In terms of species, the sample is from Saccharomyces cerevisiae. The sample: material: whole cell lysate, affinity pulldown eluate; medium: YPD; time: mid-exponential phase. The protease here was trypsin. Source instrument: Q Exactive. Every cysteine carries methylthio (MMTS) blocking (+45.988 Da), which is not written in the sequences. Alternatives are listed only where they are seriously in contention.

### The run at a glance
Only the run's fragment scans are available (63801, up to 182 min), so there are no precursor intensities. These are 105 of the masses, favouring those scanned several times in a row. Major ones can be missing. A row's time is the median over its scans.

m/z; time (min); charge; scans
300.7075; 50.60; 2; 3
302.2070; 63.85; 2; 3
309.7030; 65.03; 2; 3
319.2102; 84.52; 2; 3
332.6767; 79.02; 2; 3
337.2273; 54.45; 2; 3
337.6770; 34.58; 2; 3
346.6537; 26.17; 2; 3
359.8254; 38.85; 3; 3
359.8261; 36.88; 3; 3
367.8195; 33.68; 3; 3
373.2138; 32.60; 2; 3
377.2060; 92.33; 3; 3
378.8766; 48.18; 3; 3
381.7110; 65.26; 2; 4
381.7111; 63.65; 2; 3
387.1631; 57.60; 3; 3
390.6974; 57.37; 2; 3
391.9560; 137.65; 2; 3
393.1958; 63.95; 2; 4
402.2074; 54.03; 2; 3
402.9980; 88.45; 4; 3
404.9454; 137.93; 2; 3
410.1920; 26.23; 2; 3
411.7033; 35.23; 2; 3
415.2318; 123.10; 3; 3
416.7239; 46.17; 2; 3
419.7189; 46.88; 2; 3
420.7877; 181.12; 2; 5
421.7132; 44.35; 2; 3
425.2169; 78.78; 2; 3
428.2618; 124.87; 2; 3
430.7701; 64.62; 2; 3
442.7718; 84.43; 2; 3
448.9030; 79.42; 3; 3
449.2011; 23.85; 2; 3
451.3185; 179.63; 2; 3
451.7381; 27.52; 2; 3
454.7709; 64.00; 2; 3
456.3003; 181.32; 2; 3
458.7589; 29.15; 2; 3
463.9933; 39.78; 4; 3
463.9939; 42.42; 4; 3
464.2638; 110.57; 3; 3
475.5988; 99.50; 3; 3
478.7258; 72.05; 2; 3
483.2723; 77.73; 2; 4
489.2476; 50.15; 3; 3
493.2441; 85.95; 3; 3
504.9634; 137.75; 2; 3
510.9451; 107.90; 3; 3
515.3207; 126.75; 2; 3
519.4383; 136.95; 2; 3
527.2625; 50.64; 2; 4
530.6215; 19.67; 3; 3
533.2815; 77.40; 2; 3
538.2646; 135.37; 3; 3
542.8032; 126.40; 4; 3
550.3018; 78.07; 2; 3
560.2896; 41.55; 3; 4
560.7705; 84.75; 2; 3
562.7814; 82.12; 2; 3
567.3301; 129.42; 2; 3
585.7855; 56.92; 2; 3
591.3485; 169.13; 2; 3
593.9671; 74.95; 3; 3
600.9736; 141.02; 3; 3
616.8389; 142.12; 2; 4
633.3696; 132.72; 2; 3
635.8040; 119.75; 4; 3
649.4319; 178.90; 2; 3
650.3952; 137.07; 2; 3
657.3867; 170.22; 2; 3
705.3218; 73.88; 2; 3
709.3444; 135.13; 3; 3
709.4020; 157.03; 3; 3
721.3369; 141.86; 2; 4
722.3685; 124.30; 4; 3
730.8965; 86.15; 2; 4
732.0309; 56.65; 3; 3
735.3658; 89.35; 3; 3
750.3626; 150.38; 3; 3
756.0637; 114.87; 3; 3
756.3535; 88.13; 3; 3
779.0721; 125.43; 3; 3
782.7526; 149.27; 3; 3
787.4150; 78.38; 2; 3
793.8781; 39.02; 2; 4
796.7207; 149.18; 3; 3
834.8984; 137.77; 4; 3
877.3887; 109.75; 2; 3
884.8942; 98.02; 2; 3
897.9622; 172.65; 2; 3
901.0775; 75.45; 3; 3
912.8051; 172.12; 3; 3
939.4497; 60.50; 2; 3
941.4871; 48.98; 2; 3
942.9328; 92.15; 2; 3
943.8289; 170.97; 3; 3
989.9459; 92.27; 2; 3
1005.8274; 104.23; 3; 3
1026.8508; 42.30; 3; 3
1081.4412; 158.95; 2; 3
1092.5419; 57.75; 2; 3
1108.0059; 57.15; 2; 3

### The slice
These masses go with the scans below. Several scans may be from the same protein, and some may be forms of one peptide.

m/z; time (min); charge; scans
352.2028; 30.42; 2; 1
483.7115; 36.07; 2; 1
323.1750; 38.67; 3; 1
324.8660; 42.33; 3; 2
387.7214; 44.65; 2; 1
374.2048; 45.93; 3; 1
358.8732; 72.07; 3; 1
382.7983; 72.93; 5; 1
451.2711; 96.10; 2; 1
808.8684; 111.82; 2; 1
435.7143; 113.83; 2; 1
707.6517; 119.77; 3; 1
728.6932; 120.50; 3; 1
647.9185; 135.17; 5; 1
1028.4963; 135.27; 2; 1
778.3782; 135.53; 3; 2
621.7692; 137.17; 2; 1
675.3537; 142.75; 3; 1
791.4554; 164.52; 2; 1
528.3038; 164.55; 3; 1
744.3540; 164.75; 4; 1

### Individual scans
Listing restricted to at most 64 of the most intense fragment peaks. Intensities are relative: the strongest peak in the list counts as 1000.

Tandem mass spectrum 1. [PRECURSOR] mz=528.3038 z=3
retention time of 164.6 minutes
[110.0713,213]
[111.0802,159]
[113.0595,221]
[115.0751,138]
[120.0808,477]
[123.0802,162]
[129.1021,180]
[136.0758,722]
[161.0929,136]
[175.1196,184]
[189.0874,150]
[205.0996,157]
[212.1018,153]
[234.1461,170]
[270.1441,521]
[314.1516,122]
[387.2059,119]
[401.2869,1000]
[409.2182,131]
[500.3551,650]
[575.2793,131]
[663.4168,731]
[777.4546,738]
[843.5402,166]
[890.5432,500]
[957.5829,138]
Putative peptide: STVFGTVLNYVILR picked at isotope +1 (0.99)
From: Lanosterol synthase ERG7 (ERG7, P38604)
Peaks accounted for: imm F (120.0808), imm Y (136.0758), a2 (161.0929), y1 (175.1196), b2 (189.0874), b3-H2O (270.1441), y3 (401.2869), y4 (500.3551), b6-H2O (575.2793), y5 (663.4168), y6 (777.4546), y7 (890.5432)

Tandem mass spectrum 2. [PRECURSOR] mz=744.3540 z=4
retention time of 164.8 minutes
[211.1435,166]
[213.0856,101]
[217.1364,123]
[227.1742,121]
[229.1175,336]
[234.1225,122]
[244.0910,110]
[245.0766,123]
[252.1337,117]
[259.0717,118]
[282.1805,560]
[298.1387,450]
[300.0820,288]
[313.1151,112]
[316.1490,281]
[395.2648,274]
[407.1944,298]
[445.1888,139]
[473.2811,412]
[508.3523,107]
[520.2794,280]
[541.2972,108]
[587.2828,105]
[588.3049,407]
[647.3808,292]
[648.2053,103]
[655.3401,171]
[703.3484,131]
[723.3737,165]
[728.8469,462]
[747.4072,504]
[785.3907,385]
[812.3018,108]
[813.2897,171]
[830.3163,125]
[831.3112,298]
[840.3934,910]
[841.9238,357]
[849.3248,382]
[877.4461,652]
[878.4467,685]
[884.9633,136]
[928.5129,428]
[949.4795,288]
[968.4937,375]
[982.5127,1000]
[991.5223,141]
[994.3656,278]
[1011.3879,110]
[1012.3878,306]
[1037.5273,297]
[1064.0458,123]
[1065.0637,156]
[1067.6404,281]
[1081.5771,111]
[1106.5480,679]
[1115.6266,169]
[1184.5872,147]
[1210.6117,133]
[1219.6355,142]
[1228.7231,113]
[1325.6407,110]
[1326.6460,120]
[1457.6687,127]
Putative peptide: DSDSNESLYPLALLMDELKHDDIANR (0.90)
From: Protein phosphatase PP2A regulatory subunit A (TPD3, P31383)
Peaks accounted for: int PL (211.1435), int LL (227.1742), int DI (229.1175), int NE (244.0910), int DE (245.0766), int PLA (282.1805), b3-H2O (300.0820), int PLAL (395.2648), y4 (473.2811), y9++ (541.2972), y5 (588.3049), b6 (648.2053), y17+++ (655.3401), y6 (703.3484), y12++ (728.8469), y19+++ (747.4072), y13++ (785.3907), b8-H2O (830.3163), b8-NH3 (831.3112), y7 (840.3934), y14++ (841.9238), y15++ (877.4461), y8 (968.4937), y17++ (982.5127), b9-NH3 (994.3656), b9 (1011.3879), y18++ (1064.0458), y9 (1081.5771), y10 (1210.6117), y21-H2O++ (1219.6355), y11 (1325.6407), y11 iso1 (1326.6460)

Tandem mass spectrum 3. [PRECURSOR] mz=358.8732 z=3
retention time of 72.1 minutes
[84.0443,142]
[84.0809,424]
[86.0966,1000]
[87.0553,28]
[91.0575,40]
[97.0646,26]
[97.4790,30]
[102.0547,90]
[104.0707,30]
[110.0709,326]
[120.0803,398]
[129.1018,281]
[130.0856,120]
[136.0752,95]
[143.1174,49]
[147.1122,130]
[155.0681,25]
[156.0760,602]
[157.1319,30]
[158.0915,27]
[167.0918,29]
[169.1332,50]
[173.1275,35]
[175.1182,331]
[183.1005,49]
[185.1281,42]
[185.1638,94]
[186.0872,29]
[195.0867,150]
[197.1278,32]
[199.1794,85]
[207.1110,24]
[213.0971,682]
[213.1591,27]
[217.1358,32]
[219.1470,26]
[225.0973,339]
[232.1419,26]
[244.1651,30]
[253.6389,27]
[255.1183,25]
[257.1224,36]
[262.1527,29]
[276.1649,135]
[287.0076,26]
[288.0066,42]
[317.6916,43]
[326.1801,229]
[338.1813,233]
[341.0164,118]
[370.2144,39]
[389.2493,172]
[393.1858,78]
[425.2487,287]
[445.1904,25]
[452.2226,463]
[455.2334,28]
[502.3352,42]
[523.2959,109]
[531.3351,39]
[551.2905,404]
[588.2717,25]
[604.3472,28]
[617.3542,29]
Putative peptide: SHINVVVIGH (0.99)
From: Elongation factor 1-alpha (TEF1, P02994)
Peaks accounted for: imm L/I (86.0966), imm N (87.0553), imm H (110.0709), y1 (156.0760), int VI-CO (185.1638), y2-H2O (195.0867), y2 (213.0971), int VI (213.1591), b2 (225.0973), y3 (326.1801), b3 (338.1813), y4 (425.2487), b4 (452.2226), a5 (523.2959), b5 (551.2905)

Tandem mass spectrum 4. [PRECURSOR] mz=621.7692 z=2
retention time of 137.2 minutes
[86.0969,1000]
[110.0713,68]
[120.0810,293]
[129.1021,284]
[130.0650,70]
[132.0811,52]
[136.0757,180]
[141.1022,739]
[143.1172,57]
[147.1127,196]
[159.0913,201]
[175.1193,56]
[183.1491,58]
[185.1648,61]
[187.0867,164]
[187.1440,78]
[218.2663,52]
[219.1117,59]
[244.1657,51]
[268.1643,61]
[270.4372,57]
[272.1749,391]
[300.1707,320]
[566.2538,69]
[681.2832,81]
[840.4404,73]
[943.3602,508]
Putative peptide: LWCLDSMSNK (0.90)
From: Calcium-transporting ATPase 1 (PMR1, P13586)
Peaks accounted for: imm L/I (86.0969), y1-H2O (129.1021), y1 (147.1127), imm W (159.0913), a2 (272.1749), b2 (300.1707), y5 (566.2538), y6 (681.2832), y8 (943.3602)

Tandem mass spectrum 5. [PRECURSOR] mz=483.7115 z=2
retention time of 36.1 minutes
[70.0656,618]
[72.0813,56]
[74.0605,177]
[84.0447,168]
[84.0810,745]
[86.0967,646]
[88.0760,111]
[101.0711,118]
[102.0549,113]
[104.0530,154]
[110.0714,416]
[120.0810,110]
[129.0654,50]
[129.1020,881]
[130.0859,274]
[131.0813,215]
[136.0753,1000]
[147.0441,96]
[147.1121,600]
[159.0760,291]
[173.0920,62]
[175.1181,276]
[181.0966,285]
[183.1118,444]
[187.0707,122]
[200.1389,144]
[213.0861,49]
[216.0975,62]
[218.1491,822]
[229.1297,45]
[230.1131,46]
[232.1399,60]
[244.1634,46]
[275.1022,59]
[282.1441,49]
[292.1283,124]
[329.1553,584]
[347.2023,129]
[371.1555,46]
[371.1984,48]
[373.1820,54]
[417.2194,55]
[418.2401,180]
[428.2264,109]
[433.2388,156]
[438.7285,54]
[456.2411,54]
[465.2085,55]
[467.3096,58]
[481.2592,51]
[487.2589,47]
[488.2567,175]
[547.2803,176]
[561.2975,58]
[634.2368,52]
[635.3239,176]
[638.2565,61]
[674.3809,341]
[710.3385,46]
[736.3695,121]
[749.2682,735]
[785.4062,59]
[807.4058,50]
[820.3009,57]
Putative peptide: RGN(+0.98)VCGDAK (0.98)
From: Elongation factor 1-alpha (TEF1, P02994)
Peaks accounted for: imm V (72.0813), imm K-NH3 (84.0810), y1-H2O (129.1020), y1-NH3 (130.0859), y1 (147.1121), y2-H2O (200.1389), y2 (218.1491), b3 (329.1553), b4 (428.2264), b6 (634.2368), y6 (638.2565), b7 (749.2682), b8 (820.3009)

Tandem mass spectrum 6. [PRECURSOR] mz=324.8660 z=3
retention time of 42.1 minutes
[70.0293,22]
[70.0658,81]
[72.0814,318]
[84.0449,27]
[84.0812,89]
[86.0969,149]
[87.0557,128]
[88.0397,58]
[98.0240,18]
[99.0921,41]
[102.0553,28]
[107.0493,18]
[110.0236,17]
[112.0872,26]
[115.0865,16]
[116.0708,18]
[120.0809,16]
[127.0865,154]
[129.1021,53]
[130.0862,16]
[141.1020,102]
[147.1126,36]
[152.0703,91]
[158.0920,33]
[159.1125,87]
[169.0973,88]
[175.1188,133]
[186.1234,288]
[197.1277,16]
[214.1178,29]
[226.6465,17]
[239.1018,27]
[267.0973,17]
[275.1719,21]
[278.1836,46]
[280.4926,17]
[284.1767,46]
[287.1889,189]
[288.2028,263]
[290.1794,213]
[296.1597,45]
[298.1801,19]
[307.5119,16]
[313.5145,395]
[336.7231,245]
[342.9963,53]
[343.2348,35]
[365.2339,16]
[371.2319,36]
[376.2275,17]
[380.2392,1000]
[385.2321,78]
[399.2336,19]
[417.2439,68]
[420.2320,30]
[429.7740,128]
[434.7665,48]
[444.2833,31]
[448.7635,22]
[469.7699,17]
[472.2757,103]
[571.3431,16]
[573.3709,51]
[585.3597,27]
Putative peptide: NVSVK(+28.03)EIR (0.90)
From: Elongation factor 1-alpha (TEF1, P02994)
Peaks accounted for: imm V (72.0814), imm E-H2O (84.0449), imm L/I (86.0969), a1 (87.0557), imm E (102.0553), imm R-NH3 (112.0872), y1-NH3 (158.0920), y1 (175.1188), a2 (186.1234), b2 (214.1178), y4-H2O++ (278.1836), y4++ (287.1889), y2 (288.2028), y5++ (336.7231), int SVK(+28.03) (343.2348), y6-H2O++ (371.2319), y6++ (380.2392), y3-H2O (399.2336), y3 (417.2439), y7++ (429.7740), int SVK(+28.03)E (472.2757), y4 (573.3709)

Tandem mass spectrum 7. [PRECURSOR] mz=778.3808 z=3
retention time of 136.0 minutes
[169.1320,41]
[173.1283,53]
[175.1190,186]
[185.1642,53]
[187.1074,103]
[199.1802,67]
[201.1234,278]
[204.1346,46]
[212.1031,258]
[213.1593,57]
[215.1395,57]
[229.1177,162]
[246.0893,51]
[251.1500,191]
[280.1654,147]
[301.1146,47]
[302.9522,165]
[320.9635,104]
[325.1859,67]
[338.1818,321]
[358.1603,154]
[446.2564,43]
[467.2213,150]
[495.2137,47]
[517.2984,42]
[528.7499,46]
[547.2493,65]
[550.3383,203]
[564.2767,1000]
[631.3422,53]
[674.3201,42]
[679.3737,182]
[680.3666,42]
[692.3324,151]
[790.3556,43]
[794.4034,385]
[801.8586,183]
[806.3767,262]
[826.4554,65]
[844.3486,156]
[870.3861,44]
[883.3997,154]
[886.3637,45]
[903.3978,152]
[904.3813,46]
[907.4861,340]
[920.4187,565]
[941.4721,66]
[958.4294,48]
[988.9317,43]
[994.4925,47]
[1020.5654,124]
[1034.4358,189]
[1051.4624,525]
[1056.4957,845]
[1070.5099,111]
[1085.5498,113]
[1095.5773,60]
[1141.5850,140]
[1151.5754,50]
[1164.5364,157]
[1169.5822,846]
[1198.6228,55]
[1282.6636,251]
Putative peptide: VISHLEFDDLIMNNQPEYR (0.99)
From: Alcohol O-acetyltransferase 2 (ATF2, P53296)
Peaks accounted for: int IS-CO (173.1283), y1 (175.1190), a2 (185.1642), int IS (201.1234), b2 (213.1593), int DL (229.1177), int MN (246.0893), int HL (251.1500), y2 (338.1818), y3 (467.2213), b9++ (528.7499), y4-NH3 (547.2493), b5 (550.3383), y4 (564.2767), y5-H2O (674.3201), b6 (679.3737), y5 (692.3324), y6 (806.3767), b7 (826.4554), y14-H2O++ (883.3997), y7-NH3 (903.3978), y7 (920.4187), b8 (941.4721), y8-NH3 (1034.4358), y8 (1051.4624), b9 (1056.4957), a10 (1141.5850), b10-H2O (1151.5754), y9 (1164.5364), b10 (1169.5822), b11 (1282.6636)

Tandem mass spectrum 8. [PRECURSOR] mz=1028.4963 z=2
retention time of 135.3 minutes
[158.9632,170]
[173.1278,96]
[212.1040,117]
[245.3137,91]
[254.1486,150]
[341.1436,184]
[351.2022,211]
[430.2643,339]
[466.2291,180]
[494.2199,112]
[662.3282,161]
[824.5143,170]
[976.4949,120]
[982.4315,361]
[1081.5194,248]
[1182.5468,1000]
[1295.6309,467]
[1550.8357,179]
Putative peptide: SLYGPNEITVEDDESLFK (0.60)
From: Calcium-transporting ATPase 1 (PMR1, P13586), if the peptide is right
Peaks accounted for: a2 (173.1278), int PN (212.1040), int PNE (341.1436), y8 (982.4315), y9 (1081.5194), y10 (1182.5468), y11 (1295.6309)

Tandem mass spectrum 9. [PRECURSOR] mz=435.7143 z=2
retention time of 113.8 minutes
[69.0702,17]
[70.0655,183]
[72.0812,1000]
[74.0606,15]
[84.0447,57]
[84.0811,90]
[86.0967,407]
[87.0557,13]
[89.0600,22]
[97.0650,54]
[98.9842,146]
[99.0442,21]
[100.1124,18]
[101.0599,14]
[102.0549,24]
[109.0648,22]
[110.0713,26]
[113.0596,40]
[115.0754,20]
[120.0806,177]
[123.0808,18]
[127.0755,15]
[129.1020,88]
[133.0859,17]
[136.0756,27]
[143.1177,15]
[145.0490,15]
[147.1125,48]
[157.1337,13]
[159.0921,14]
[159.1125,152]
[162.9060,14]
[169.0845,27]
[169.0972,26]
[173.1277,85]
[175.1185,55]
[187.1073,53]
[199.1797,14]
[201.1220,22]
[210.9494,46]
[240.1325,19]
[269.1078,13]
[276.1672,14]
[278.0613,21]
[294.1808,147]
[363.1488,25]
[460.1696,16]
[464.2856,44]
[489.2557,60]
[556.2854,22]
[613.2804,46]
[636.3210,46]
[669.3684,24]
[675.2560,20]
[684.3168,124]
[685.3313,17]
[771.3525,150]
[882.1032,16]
Putative peptide: VSACGLFK (0.99)
From: Protein phosphatase PP2A regulatory subunit A (TPD3, P31383)
Peaks accounted for: imm V (72.0812), imm K-NH3 (84.0811), imm L/I (86.0967), imm F (120.0806), y1-H2O (129.1020), y1 (147.1125), a2 (159.1125), b2-H2O (169.0972), b2 (187.1073), b3-H2O (240.1325), int ACG (278.0613), y2 (294.1808), y4 (464.2856), y5 (613.2804), y6 (684.3168), y7 (771.3525)

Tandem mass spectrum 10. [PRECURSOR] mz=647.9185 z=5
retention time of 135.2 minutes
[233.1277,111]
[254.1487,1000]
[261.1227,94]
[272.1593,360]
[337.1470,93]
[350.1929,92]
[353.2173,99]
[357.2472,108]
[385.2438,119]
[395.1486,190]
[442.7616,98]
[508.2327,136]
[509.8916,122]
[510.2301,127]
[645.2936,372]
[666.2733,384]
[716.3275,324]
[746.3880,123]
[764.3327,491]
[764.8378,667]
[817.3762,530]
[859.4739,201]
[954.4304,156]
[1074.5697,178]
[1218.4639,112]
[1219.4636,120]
Putative peptide: ATVIVLNHPGQISAGYSPVLDCHTAHIACR (0.90)
From: Elongation factor 1-alpha (TEF1, P02994)
Peaks accounted for: b3-H2O (254.1487), b3 (272.1593), a4 (357.2472), b4 (385.2438), y3 (395.1486), y4 (508.2327), y13+++ (509.8916), y13+++ iso1 (510.2301), y5 (645.2936), y11++ (666.2733), y6 (716.3275), y13++ (764.3327), y13++ iso1 (764.8378), y7 (817.3762), y8 (954.4304), y10 (1218.4639), y10 iso1 (1219.4636)

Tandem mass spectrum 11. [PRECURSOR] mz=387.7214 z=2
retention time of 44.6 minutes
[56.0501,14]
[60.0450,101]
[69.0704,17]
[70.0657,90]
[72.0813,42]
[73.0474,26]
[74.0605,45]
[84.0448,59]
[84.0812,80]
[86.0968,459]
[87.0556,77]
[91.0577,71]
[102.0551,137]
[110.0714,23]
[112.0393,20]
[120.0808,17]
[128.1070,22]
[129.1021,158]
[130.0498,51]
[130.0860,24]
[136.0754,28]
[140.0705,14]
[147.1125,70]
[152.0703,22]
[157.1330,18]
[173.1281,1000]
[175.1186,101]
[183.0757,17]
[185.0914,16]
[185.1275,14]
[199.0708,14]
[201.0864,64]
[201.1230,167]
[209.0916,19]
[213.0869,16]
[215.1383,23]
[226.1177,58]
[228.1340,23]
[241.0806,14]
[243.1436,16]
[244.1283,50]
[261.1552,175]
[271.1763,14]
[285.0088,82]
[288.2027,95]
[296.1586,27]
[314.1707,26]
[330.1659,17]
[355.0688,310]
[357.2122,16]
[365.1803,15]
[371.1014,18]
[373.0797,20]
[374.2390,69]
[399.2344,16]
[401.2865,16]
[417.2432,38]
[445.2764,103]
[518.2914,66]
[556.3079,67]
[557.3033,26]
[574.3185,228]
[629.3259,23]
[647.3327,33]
Putative peptide: SLEALNK (0.99)
From: Calcium-transporting ATPase 1 (PMR1, P13586)
Peaks accounted for: a1 (60.0450), imm E-H2O (84.0448), imm K-NH3 (84.0812), imm L/I (86.0968), imm N (87.0556), imm E (102.0551), y1-H2O (129.1021), y1-NH3 (130.0860), y1 (147.1125), int AL-CO (157.1330), a2 (173.1281), int EA-H2O (183.0757), int AL (185.1275), int EA (201.0864), b2 (201.1230), int LN (228.1340), y2-H2O (243.1436), y2-NH3 (244.1283), y2 (261.1552), int LEA-H2O (296.1586), int LEA (314.1707), b3 (330.1659), y3-NH3 (357.2122), y3 (374.2390), y4 (445.2764), y5-H2O (556.3079), y5 (574.3185)

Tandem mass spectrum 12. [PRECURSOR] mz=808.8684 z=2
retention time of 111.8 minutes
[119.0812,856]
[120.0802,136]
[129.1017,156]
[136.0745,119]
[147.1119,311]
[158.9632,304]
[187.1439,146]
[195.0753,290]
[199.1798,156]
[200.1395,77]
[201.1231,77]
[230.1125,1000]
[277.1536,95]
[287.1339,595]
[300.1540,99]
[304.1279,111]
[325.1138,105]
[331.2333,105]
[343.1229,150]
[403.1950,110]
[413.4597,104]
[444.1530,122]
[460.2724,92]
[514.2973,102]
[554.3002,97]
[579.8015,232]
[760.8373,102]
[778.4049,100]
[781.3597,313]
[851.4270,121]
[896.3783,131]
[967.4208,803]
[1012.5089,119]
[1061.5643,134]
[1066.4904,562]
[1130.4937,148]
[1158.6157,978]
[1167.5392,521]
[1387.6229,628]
Putative peptide: TQGYTVADCTAEAIK (0.99)
From: Lanosterol synthase ERG7 (ERG7, P38604)
Peaks accounted for: y1-H2O (129.1017), imm Y (136.0745), y1 (147.1119), int TV (201.1231), b2 (230.1125), b3 (287.1339), y3 (331.2333), y4 (460.2724), y7 (781.3597), y8 (896.3783), y9 (967.4208), y10 (1066.4904), y11 (1167.5392), y13 (1387.6229)

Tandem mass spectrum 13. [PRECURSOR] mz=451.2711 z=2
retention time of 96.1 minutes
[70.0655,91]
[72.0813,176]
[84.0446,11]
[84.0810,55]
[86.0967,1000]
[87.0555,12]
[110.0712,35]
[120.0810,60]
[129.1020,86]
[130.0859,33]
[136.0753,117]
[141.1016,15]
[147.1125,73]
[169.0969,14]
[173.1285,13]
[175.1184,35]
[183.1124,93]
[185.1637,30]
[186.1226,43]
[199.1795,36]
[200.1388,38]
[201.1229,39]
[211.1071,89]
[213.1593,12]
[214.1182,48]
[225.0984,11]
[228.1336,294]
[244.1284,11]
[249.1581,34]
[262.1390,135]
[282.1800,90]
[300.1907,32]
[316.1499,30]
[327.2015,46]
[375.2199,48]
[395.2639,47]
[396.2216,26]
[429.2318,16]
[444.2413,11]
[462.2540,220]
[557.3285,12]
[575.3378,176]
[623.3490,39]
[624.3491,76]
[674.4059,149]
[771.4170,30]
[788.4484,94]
Putative peptide: LNVLSLDK (0.99)
From: Calcium-transporting ATPase 1 (PMR1, P13586)
Peaks accounted for: imm V (72.0813), imm K-NH3 (84.0810), imm L/I (86.0967), imm N (87.0555), y1-H2O (129.1020), y1-NH3 (130.0859), y1 (147.1125), int LS-CO (173.1285), int LS-H2O (183.1124), int VL-CO (185.1637), int NV-CO (186.1226), a2 (200.1388), int LS (201.1229), b2-NH3 (211.1071), int VL (213.1593), int NV (214.1182), b2 (228.1336), y2-H2O (244.1284), y2 (262.1390), int VLS-H2O (282.1800), int VLS (300.1907), int SLD (316.1499), b3 (327.2015), y3 (375.2199), int LSLD (429.2318), y4-H2O (444.2413), y4 (462.2540), y5-H2O (557.3285), y5 (575.3378), y6 (674.4059), y7-NH3 (771.4170), y7 (788.4484)

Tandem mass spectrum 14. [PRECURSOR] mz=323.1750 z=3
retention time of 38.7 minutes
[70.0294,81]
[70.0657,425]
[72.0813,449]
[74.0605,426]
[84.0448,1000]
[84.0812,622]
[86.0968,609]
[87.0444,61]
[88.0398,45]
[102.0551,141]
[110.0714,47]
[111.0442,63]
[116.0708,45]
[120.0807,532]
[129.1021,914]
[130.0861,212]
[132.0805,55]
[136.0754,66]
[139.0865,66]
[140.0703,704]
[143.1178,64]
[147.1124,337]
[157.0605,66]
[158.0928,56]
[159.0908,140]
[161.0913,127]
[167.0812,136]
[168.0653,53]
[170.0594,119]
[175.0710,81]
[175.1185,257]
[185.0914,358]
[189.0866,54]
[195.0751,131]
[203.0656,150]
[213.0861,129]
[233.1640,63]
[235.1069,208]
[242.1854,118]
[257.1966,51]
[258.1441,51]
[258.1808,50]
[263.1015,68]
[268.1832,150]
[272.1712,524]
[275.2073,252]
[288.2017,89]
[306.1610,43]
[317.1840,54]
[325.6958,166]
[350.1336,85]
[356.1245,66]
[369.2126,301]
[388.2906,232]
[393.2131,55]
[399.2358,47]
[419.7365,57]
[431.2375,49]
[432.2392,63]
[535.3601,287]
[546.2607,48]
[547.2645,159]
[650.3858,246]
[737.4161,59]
Putative peptide: ETSN(+0.98)FIKK (0.99)
From: Elongation factor 1-alpha (TEF1, P02994)
Peaks accounted for: y1++ (74.0605), imm E-H2O (84.0448), imm K-NH3 (84.0812), imm L/I (86.0968), a1 (102.0551), imm F (120.0807), y1-H2O (129.1021), y1-NH3 (130.0861), y1 (147.1124), b2-H2O (213.0861), y2-H2O (257.1966), y2-NH3 (258.1808), y4++ (268.1832), y2 (275.2073), y5-NH3++ (317.1840), y5++ (325.6958), int SN(+0.98)F (350.1336), y6++ (369.2126), y3 (388.2906), y7++ (419.7365), y4 (535.3601), y5 (650.3858), y6 (737.4161)

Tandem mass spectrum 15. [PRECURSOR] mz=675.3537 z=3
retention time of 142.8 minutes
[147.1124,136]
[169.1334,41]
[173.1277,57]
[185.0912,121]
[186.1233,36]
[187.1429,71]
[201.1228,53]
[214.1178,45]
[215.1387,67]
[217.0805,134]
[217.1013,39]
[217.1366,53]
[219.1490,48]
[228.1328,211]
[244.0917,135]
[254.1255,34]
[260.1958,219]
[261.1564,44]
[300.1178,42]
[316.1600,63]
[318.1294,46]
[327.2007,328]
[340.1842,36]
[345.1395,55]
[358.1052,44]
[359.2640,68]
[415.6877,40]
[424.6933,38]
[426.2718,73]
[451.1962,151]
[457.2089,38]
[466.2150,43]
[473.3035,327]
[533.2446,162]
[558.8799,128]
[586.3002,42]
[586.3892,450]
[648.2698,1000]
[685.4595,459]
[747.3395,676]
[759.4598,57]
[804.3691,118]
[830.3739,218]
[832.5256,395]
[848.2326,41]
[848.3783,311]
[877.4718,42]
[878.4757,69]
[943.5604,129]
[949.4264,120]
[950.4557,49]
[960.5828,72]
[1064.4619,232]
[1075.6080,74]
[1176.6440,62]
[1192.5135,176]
Putative peptide: NRFDDVTTDQFVLNVIK (0.99)
From: Ubiquitin carboxyl-terminal hydrolase YUH1 (YUH1, P35127)
Peaks accounted for: y1 (147.1124), int VT-CO (173.1277), int NV-CO (186.1233), int VT (201.1228), int NV (214.1178), int TD (217.0805), int LN (228.1328), int DQ (244.0917), b2-NH3 (254.1255), y2 (260.1958), int TTD-H2O (300.1178), int TTD (318.1294), int VLN (327.2007), int TDQ (345.1395), y3 (359.2640), b7-H2O++ (415.6877), b7++ (424.6933), int VLNV (426.2718), b8-H2O++ (466.2150), y4 (473.3035), b4 (533.2446), y5 (586.3892), b5 (648.2698), y6 (685.4595), b6 (747.3395), b7-H2O (830.3739), y7 (832.5256), b7 (848.3783), y8-NH3 (943.5604), b8 (949.4264), y8 (960.5828), b9 (1064.4619), y9 (1075.6080), y10 (1176.6440), b10 (1192.5135)

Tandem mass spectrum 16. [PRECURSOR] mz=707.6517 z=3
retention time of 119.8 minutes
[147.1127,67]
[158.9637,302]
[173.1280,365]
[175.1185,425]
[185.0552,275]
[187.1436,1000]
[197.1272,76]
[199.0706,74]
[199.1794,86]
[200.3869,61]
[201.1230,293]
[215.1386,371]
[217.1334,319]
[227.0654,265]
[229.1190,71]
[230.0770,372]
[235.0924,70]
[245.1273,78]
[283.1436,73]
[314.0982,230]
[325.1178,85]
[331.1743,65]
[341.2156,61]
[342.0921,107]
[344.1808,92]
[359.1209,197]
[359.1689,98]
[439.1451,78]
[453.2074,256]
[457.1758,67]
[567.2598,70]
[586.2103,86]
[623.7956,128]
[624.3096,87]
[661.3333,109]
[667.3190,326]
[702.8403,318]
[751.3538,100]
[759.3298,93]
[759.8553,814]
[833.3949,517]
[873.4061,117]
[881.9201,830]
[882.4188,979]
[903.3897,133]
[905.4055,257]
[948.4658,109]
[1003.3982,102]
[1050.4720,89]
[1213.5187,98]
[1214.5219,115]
Putative peptide: (+42.01)-SDNPFNASLLDEDSNRER (0.99)
From: Calcium-transporting ATPase 1 (PMR1, P13586)
Peaks accounted for: int SL-CO (173.1280), y1 (175.1185), int SL (201.1230), int PF-CO (217.1334), b2-H2O (227.0654), int LD (229.1190), int DN (230.0770), int PF (245.1273), y5++ (331.1743), b3-NH3 (342.0921), b3 (359.1209), int NPF (359.1689), b4-NH3 (439.1451), y7++ (453.2074), y9++ (567.2598), b5-NH3 (586.2103), y10++ (623.7956), y5 (661.3333), y11++ (667.3190), y12++ (702.8403), y13-NH3++ (751.3538), y6-NH3 (759.3298), y13++ (759.8553), y14++ (833.3949), y15-NH3++ (873.4061), y15++ (881.9201), y15++ iso1 (882.4188), y7 (905.4055), y8-NH3 (1003.3982)

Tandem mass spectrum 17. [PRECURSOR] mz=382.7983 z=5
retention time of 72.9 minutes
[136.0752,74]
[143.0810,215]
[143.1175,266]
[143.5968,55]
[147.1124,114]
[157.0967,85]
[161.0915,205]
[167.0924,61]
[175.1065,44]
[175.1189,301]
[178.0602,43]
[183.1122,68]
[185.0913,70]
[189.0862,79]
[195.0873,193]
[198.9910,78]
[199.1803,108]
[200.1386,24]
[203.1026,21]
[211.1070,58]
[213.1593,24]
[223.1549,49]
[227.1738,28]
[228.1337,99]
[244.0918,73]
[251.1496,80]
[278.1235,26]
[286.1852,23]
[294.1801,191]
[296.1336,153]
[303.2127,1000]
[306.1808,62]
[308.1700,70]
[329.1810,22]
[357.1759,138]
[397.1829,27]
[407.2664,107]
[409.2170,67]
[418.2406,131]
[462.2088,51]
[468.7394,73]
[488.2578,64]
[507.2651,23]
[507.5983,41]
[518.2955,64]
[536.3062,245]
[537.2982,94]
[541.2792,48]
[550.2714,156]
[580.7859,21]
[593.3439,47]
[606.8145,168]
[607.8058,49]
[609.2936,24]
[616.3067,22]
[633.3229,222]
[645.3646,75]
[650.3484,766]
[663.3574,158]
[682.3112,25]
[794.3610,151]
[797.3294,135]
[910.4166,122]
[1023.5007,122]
Putative peptide: STTTGHLIYK(+14.02)CGGIDKR (0.90)
From: Elongation factor 1-alpha (TEF1, P02994)
Peaks accounted for: imm Y (136.0752), y2-NH3++ (143.5968), a2 (161.0915), y1 (175.1189), b2 (189.0862), int GGI (228.1337), int TGH-H2O (278.1235), y2-NH3 (286.1852), int TGH (296.1336), y2 (303.2127), int GHL (308.1700), int TTGH (397.1829), int TGHL (409.2170), y3 (418.2406), y8++ (468.7394), y12+++ (488.2578), y13+++ (507.2651), y13+++ iso1 (507.5983), y9++ (550.2714), y10++ (606.8145), y6 (645.3646), y11++ (663.3574), y7 (794.3610)

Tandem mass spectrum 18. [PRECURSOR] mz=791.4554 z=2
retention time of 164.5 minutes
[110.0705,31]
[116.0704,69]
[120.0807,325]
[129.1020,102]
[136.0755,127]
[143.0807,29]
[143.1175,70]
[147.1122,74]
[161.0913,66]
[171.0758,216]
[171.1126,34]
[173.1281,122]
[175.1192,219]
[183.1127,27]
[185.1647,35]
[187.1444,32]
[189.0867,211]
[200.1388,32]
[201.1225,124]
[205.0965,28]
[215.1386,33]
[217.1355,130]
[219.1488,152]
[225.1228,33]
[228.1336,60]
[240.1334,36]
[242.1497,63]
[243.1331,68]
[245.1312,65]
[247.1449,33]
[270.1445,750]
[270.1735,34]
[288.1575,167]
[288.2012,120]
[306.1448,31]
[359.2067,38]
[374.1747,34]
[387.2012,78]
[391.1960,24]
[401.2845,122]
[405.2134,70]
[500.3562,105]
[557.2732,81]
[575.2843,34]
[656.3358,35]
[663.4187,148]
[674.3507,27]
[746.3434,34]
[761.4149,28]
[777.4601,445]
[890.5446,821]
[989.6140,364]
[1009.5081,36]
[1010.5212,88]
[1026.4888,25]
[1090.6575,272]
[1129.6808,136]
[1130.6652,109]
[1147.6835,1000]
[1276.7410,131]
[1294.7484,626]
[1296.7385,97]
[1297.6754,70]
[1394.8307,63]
Putative peptide: STVFGTVLNYVILR (0.99)
From: Lanosterol synthase ERG7 (ERG7, P38604)
Peaks accounted for: imm F (120.0807), imm Y (136.0755), a2 (161.0913), b2-H2O (171.0758), int TV-CO (173.1281), y1 (175.1192), int TV-H2O (183.1127), b2 (189.0867), int LN-CO (200.1388), int TV (201.1225), int FG (205.0965), int VF-CO (219.1488), int LN (228.1336), int VF (247.1449), b3-H2O (270.1445), b3 (288.1575), y2 (288.2012), int FGT (306.1448), int LNY (391.1960), y3 (401.2845), int TVFG (405.2134), y4 (500.3562), b6-H2O (575.2843), y5 (663.4187), b7-H2O (674.3507), y6 (777.4601), y7 (890.5446), y8 (989.6140), y9 (1090.6575), y10-H2O (1129.6808), y10-NH3 (1130.6652), y10 (1147.6835), y11-H2O (1276.7410), y11 (1294.7484)

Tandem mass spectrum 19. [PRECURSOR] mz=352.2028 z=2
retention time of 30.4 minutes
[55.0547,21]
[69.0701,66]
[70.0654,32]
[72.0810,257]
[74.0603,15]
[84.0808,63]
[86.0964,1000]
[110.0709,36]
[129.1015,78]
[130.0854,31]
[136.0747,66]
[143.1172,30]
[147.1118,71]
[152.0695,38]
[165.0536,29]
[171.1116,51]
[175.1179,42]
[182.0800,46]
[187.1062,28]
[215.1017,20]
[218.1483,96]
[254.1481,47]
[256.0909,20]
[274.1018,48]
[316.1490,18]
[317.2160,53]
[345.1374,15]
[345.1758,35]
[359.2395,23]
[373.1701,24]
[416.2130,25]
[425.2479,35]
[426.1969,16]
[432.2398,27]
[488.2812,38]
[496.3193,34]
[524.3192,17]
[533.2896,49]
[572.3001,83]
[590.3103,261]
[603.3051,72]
Putative peptide: IGTDVAK (0.99)
From: Calcium-transporting ATPase 1 (PMR1, P13586)
Peaks accounted for: imm V (72.0810), imm T (74.0603), imm K-NH3 (84.0808), imm L/I (86.0964), y1-H2O (129.1015), y1-NH3 (130.0854), a2 (143.1172), y1 (147.1118), b2 (171.1116), int DV-CO (187.1062), int DV (215.1017), y2 (218.1483), b3-H2O (254.1481), int GTD-H2O (256.0909), int GTD (274.1018), int TDV (316.1490), y3 (317.2160), int GTDV (373.1701), y4 (432.2398), y5 (533.2896), y6-H2O (572.3001), y6 (590.3103)

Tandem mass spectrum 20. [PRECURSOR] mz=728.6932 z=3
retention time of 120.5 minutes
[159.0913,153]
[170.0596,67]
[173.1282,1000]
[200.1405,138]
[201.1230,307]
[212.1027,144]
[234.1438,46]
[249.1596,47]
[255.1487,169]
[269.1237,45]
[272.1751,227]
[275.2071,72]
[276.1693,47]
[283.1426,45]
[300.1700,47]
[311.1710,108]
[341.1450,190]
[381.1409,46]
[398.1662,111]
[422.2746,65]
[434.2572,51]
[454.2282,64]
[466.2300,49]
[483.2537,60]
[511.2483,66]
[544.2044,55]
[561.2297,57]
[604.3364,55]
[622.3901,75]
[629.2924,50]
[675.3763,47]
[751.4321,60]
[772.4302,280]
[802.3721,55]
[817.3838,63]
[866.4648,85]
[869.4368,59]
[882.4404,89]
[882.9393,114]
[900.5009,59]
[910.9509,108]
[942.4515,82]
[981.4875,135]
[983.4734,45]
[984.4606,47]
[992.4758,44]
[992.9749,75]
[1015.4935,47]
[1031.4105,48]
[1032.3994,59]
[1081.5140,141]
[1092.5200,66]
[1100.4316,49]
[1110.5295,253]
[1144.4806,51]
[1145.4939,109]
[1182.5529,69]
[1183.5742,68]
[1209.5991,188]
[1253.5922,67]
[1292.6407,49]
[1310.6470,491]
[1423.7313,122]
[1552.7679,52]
Putative peptide: SLYGPNEITVEDDESLFKK (0.99)
From: Calcium-transporting ATPase 1 (PMR1, P13586)
Peaks accounted for: a2 (173.1282), b2 (201.1230), int PN (212.1027), int GPN (269.1237), y2 (275.2071), int FK (276.1693), int PNE (341.1450), int GPNE (398.1662), y3 (422.2746), int PNEI (454.2282), y5 (622.3901), y6 (751.4321), y7 (866.4648), y15++ (882.4404), y15++ iso1 (882.9393), y16++ (910.9509), y8 (981.4875), y17-H2O++ (983.4734), y17++ (992.4758), y17++ iso1 (992.9749), y9-H2O (1092.5200), y9 (1110.5295), y10 (1209.5991), y11-H2O (1292.6407), y11 (1310.6470), y12 (1423.7313), y13 (1552.7679)

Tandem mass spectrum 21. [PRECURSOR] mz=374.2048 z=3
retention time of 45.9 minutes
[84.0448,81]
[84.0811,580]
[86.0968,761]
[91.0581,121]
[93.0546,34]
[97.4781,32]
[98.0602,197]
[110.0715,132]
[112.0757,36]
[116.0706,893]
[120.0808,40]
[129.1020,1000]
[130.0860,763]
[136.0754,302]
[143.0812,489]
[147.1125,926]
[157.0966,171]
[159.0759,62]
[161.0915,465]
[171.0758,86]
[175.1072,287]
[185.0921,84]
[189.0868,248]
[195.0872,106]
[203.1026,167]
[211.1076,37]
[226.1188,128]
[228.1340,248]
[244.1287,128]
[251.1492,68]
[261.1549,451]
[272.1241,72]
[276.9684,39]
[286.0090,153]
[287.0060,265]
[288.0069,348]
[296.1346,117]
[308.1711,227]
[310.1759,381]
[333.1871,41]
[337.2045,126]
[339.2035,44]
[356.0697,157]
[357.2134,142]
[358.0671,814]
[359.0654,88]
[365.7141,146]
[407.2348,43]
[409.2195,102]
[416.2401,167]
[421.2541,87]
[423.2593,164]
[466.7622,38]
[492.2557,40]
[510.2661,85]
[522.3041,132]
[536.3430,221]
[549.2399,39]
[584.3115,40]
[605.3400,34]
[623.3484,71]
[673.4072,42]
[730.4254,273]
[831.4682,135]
Putative peptide: STTTGHLIYK (0.99)
From: Elongation factor 1-alpha (TEF1, P02994)
Peaks accounted for: imm K-NH3 (84.0811), imm L/I (86.0968), imm H (110.0715), y1-H2O (129.1020), y1-NH3 (130.0860), imm Y (136.0754), y1 (147.1125), a2 (161.0915), b2-H2O (171.0758), b2 (189.0868), b3-H2O (272.1241), int TGH (296.1346), int GHL (308.1711), y2 (310.1759), y5++ (337.2045), y6++ (365.7141), y7-H2O++ (407.2348), int TGHL (409.2195), y7++ (416.2401), int GHLI (421.2541), y3 (423.2593), y8++ (466.7622), y4 (536.3430), y5 (673.4072), y6 (730.4254), y7 (831.4682)

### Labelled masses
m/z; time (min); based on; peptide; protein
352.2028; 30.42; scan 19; IGTDVAK; PMR1
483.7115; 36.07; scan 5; RGN(+0.98)VCGDAK; TEF1
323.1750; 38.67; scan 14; ETSN(+0.98)FIKK; TEF1
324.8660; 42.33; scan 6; NVSVK(+28.03)EIR; TEF1
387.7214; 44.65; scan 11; SLEALNK; PMR1
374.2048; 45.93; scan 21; STTTGHLIYK; TEF1
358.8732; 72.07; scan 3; SHINVVVIGH; TEF1
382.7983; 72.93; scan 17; STTTGHLIYK(+14.02)CGGIDKR; TEF1
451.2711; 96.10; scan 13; LNVLSLDK; PMR1
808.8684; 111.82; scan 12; TQGYTVADCTAEAIK; ERG7
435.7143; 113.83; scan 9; VSACGLFK; TPD3
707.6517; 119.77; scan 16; (+42.01)-SDNPFNASLLDEDSNRER; PMR1
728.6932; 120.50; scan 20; SLYGPNEITVEDDESLFKK; PMR1
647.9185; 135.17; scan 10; ATVIVLNHPGQISAGYSPVLDCHTAHIACR; TEF1
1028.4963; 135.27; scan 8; SLYGPNEITVEDDESLFK (uncertain); PMR1, if the peptide is right
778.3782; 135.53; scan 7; VISHLEFDDLIMNNQPEYR; ATF2
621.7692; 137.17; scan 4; LWCLDSMSNK; PMR1
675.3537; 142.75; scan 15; NRFDDVTTDQFVLNVIK; YUH1
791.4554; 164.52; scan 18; STVFGTVLNYVILR; ERG7
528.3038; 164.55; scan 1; STVFGTVLNYVILR picked at isotope +1; ERG7
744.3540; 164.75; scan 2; DSDSNESLYPLALLMDELKHDDIANR; TPD3

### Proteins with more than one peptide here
- Scans 1, 12 and 18: 2 peptides of Lanosterol synthase ERG7 (ERG7, P38604). These scans cover residues 151-164 and 449-463 of its 731 residues.
- Scans 2 and 9: 2 peptides of Protein phosphatase PP2A regulatory subunit A (TPD3, P31383). These scans cover residues 29-54 and 172-179 of its 635 residues.
- Scans 3, 5, 6, 10, 14, 17 and 21: 7 peptides of Elongation factor 1-alpha (TEF1, P02994). These scans cover residues 6-15, 21-37, 171-178, 312-328 and 340-369 of its 458 residues.
- Scans 4, 11, 13, 16, 19 and 20: 6 peptides of Calcium-transporting ATPase 1 (PMR1, P13586). These scans cover residues 2-19, 69-87, 141-147, 386-403 and 700-706 of its 950 residues. Scan 8 may belong here too.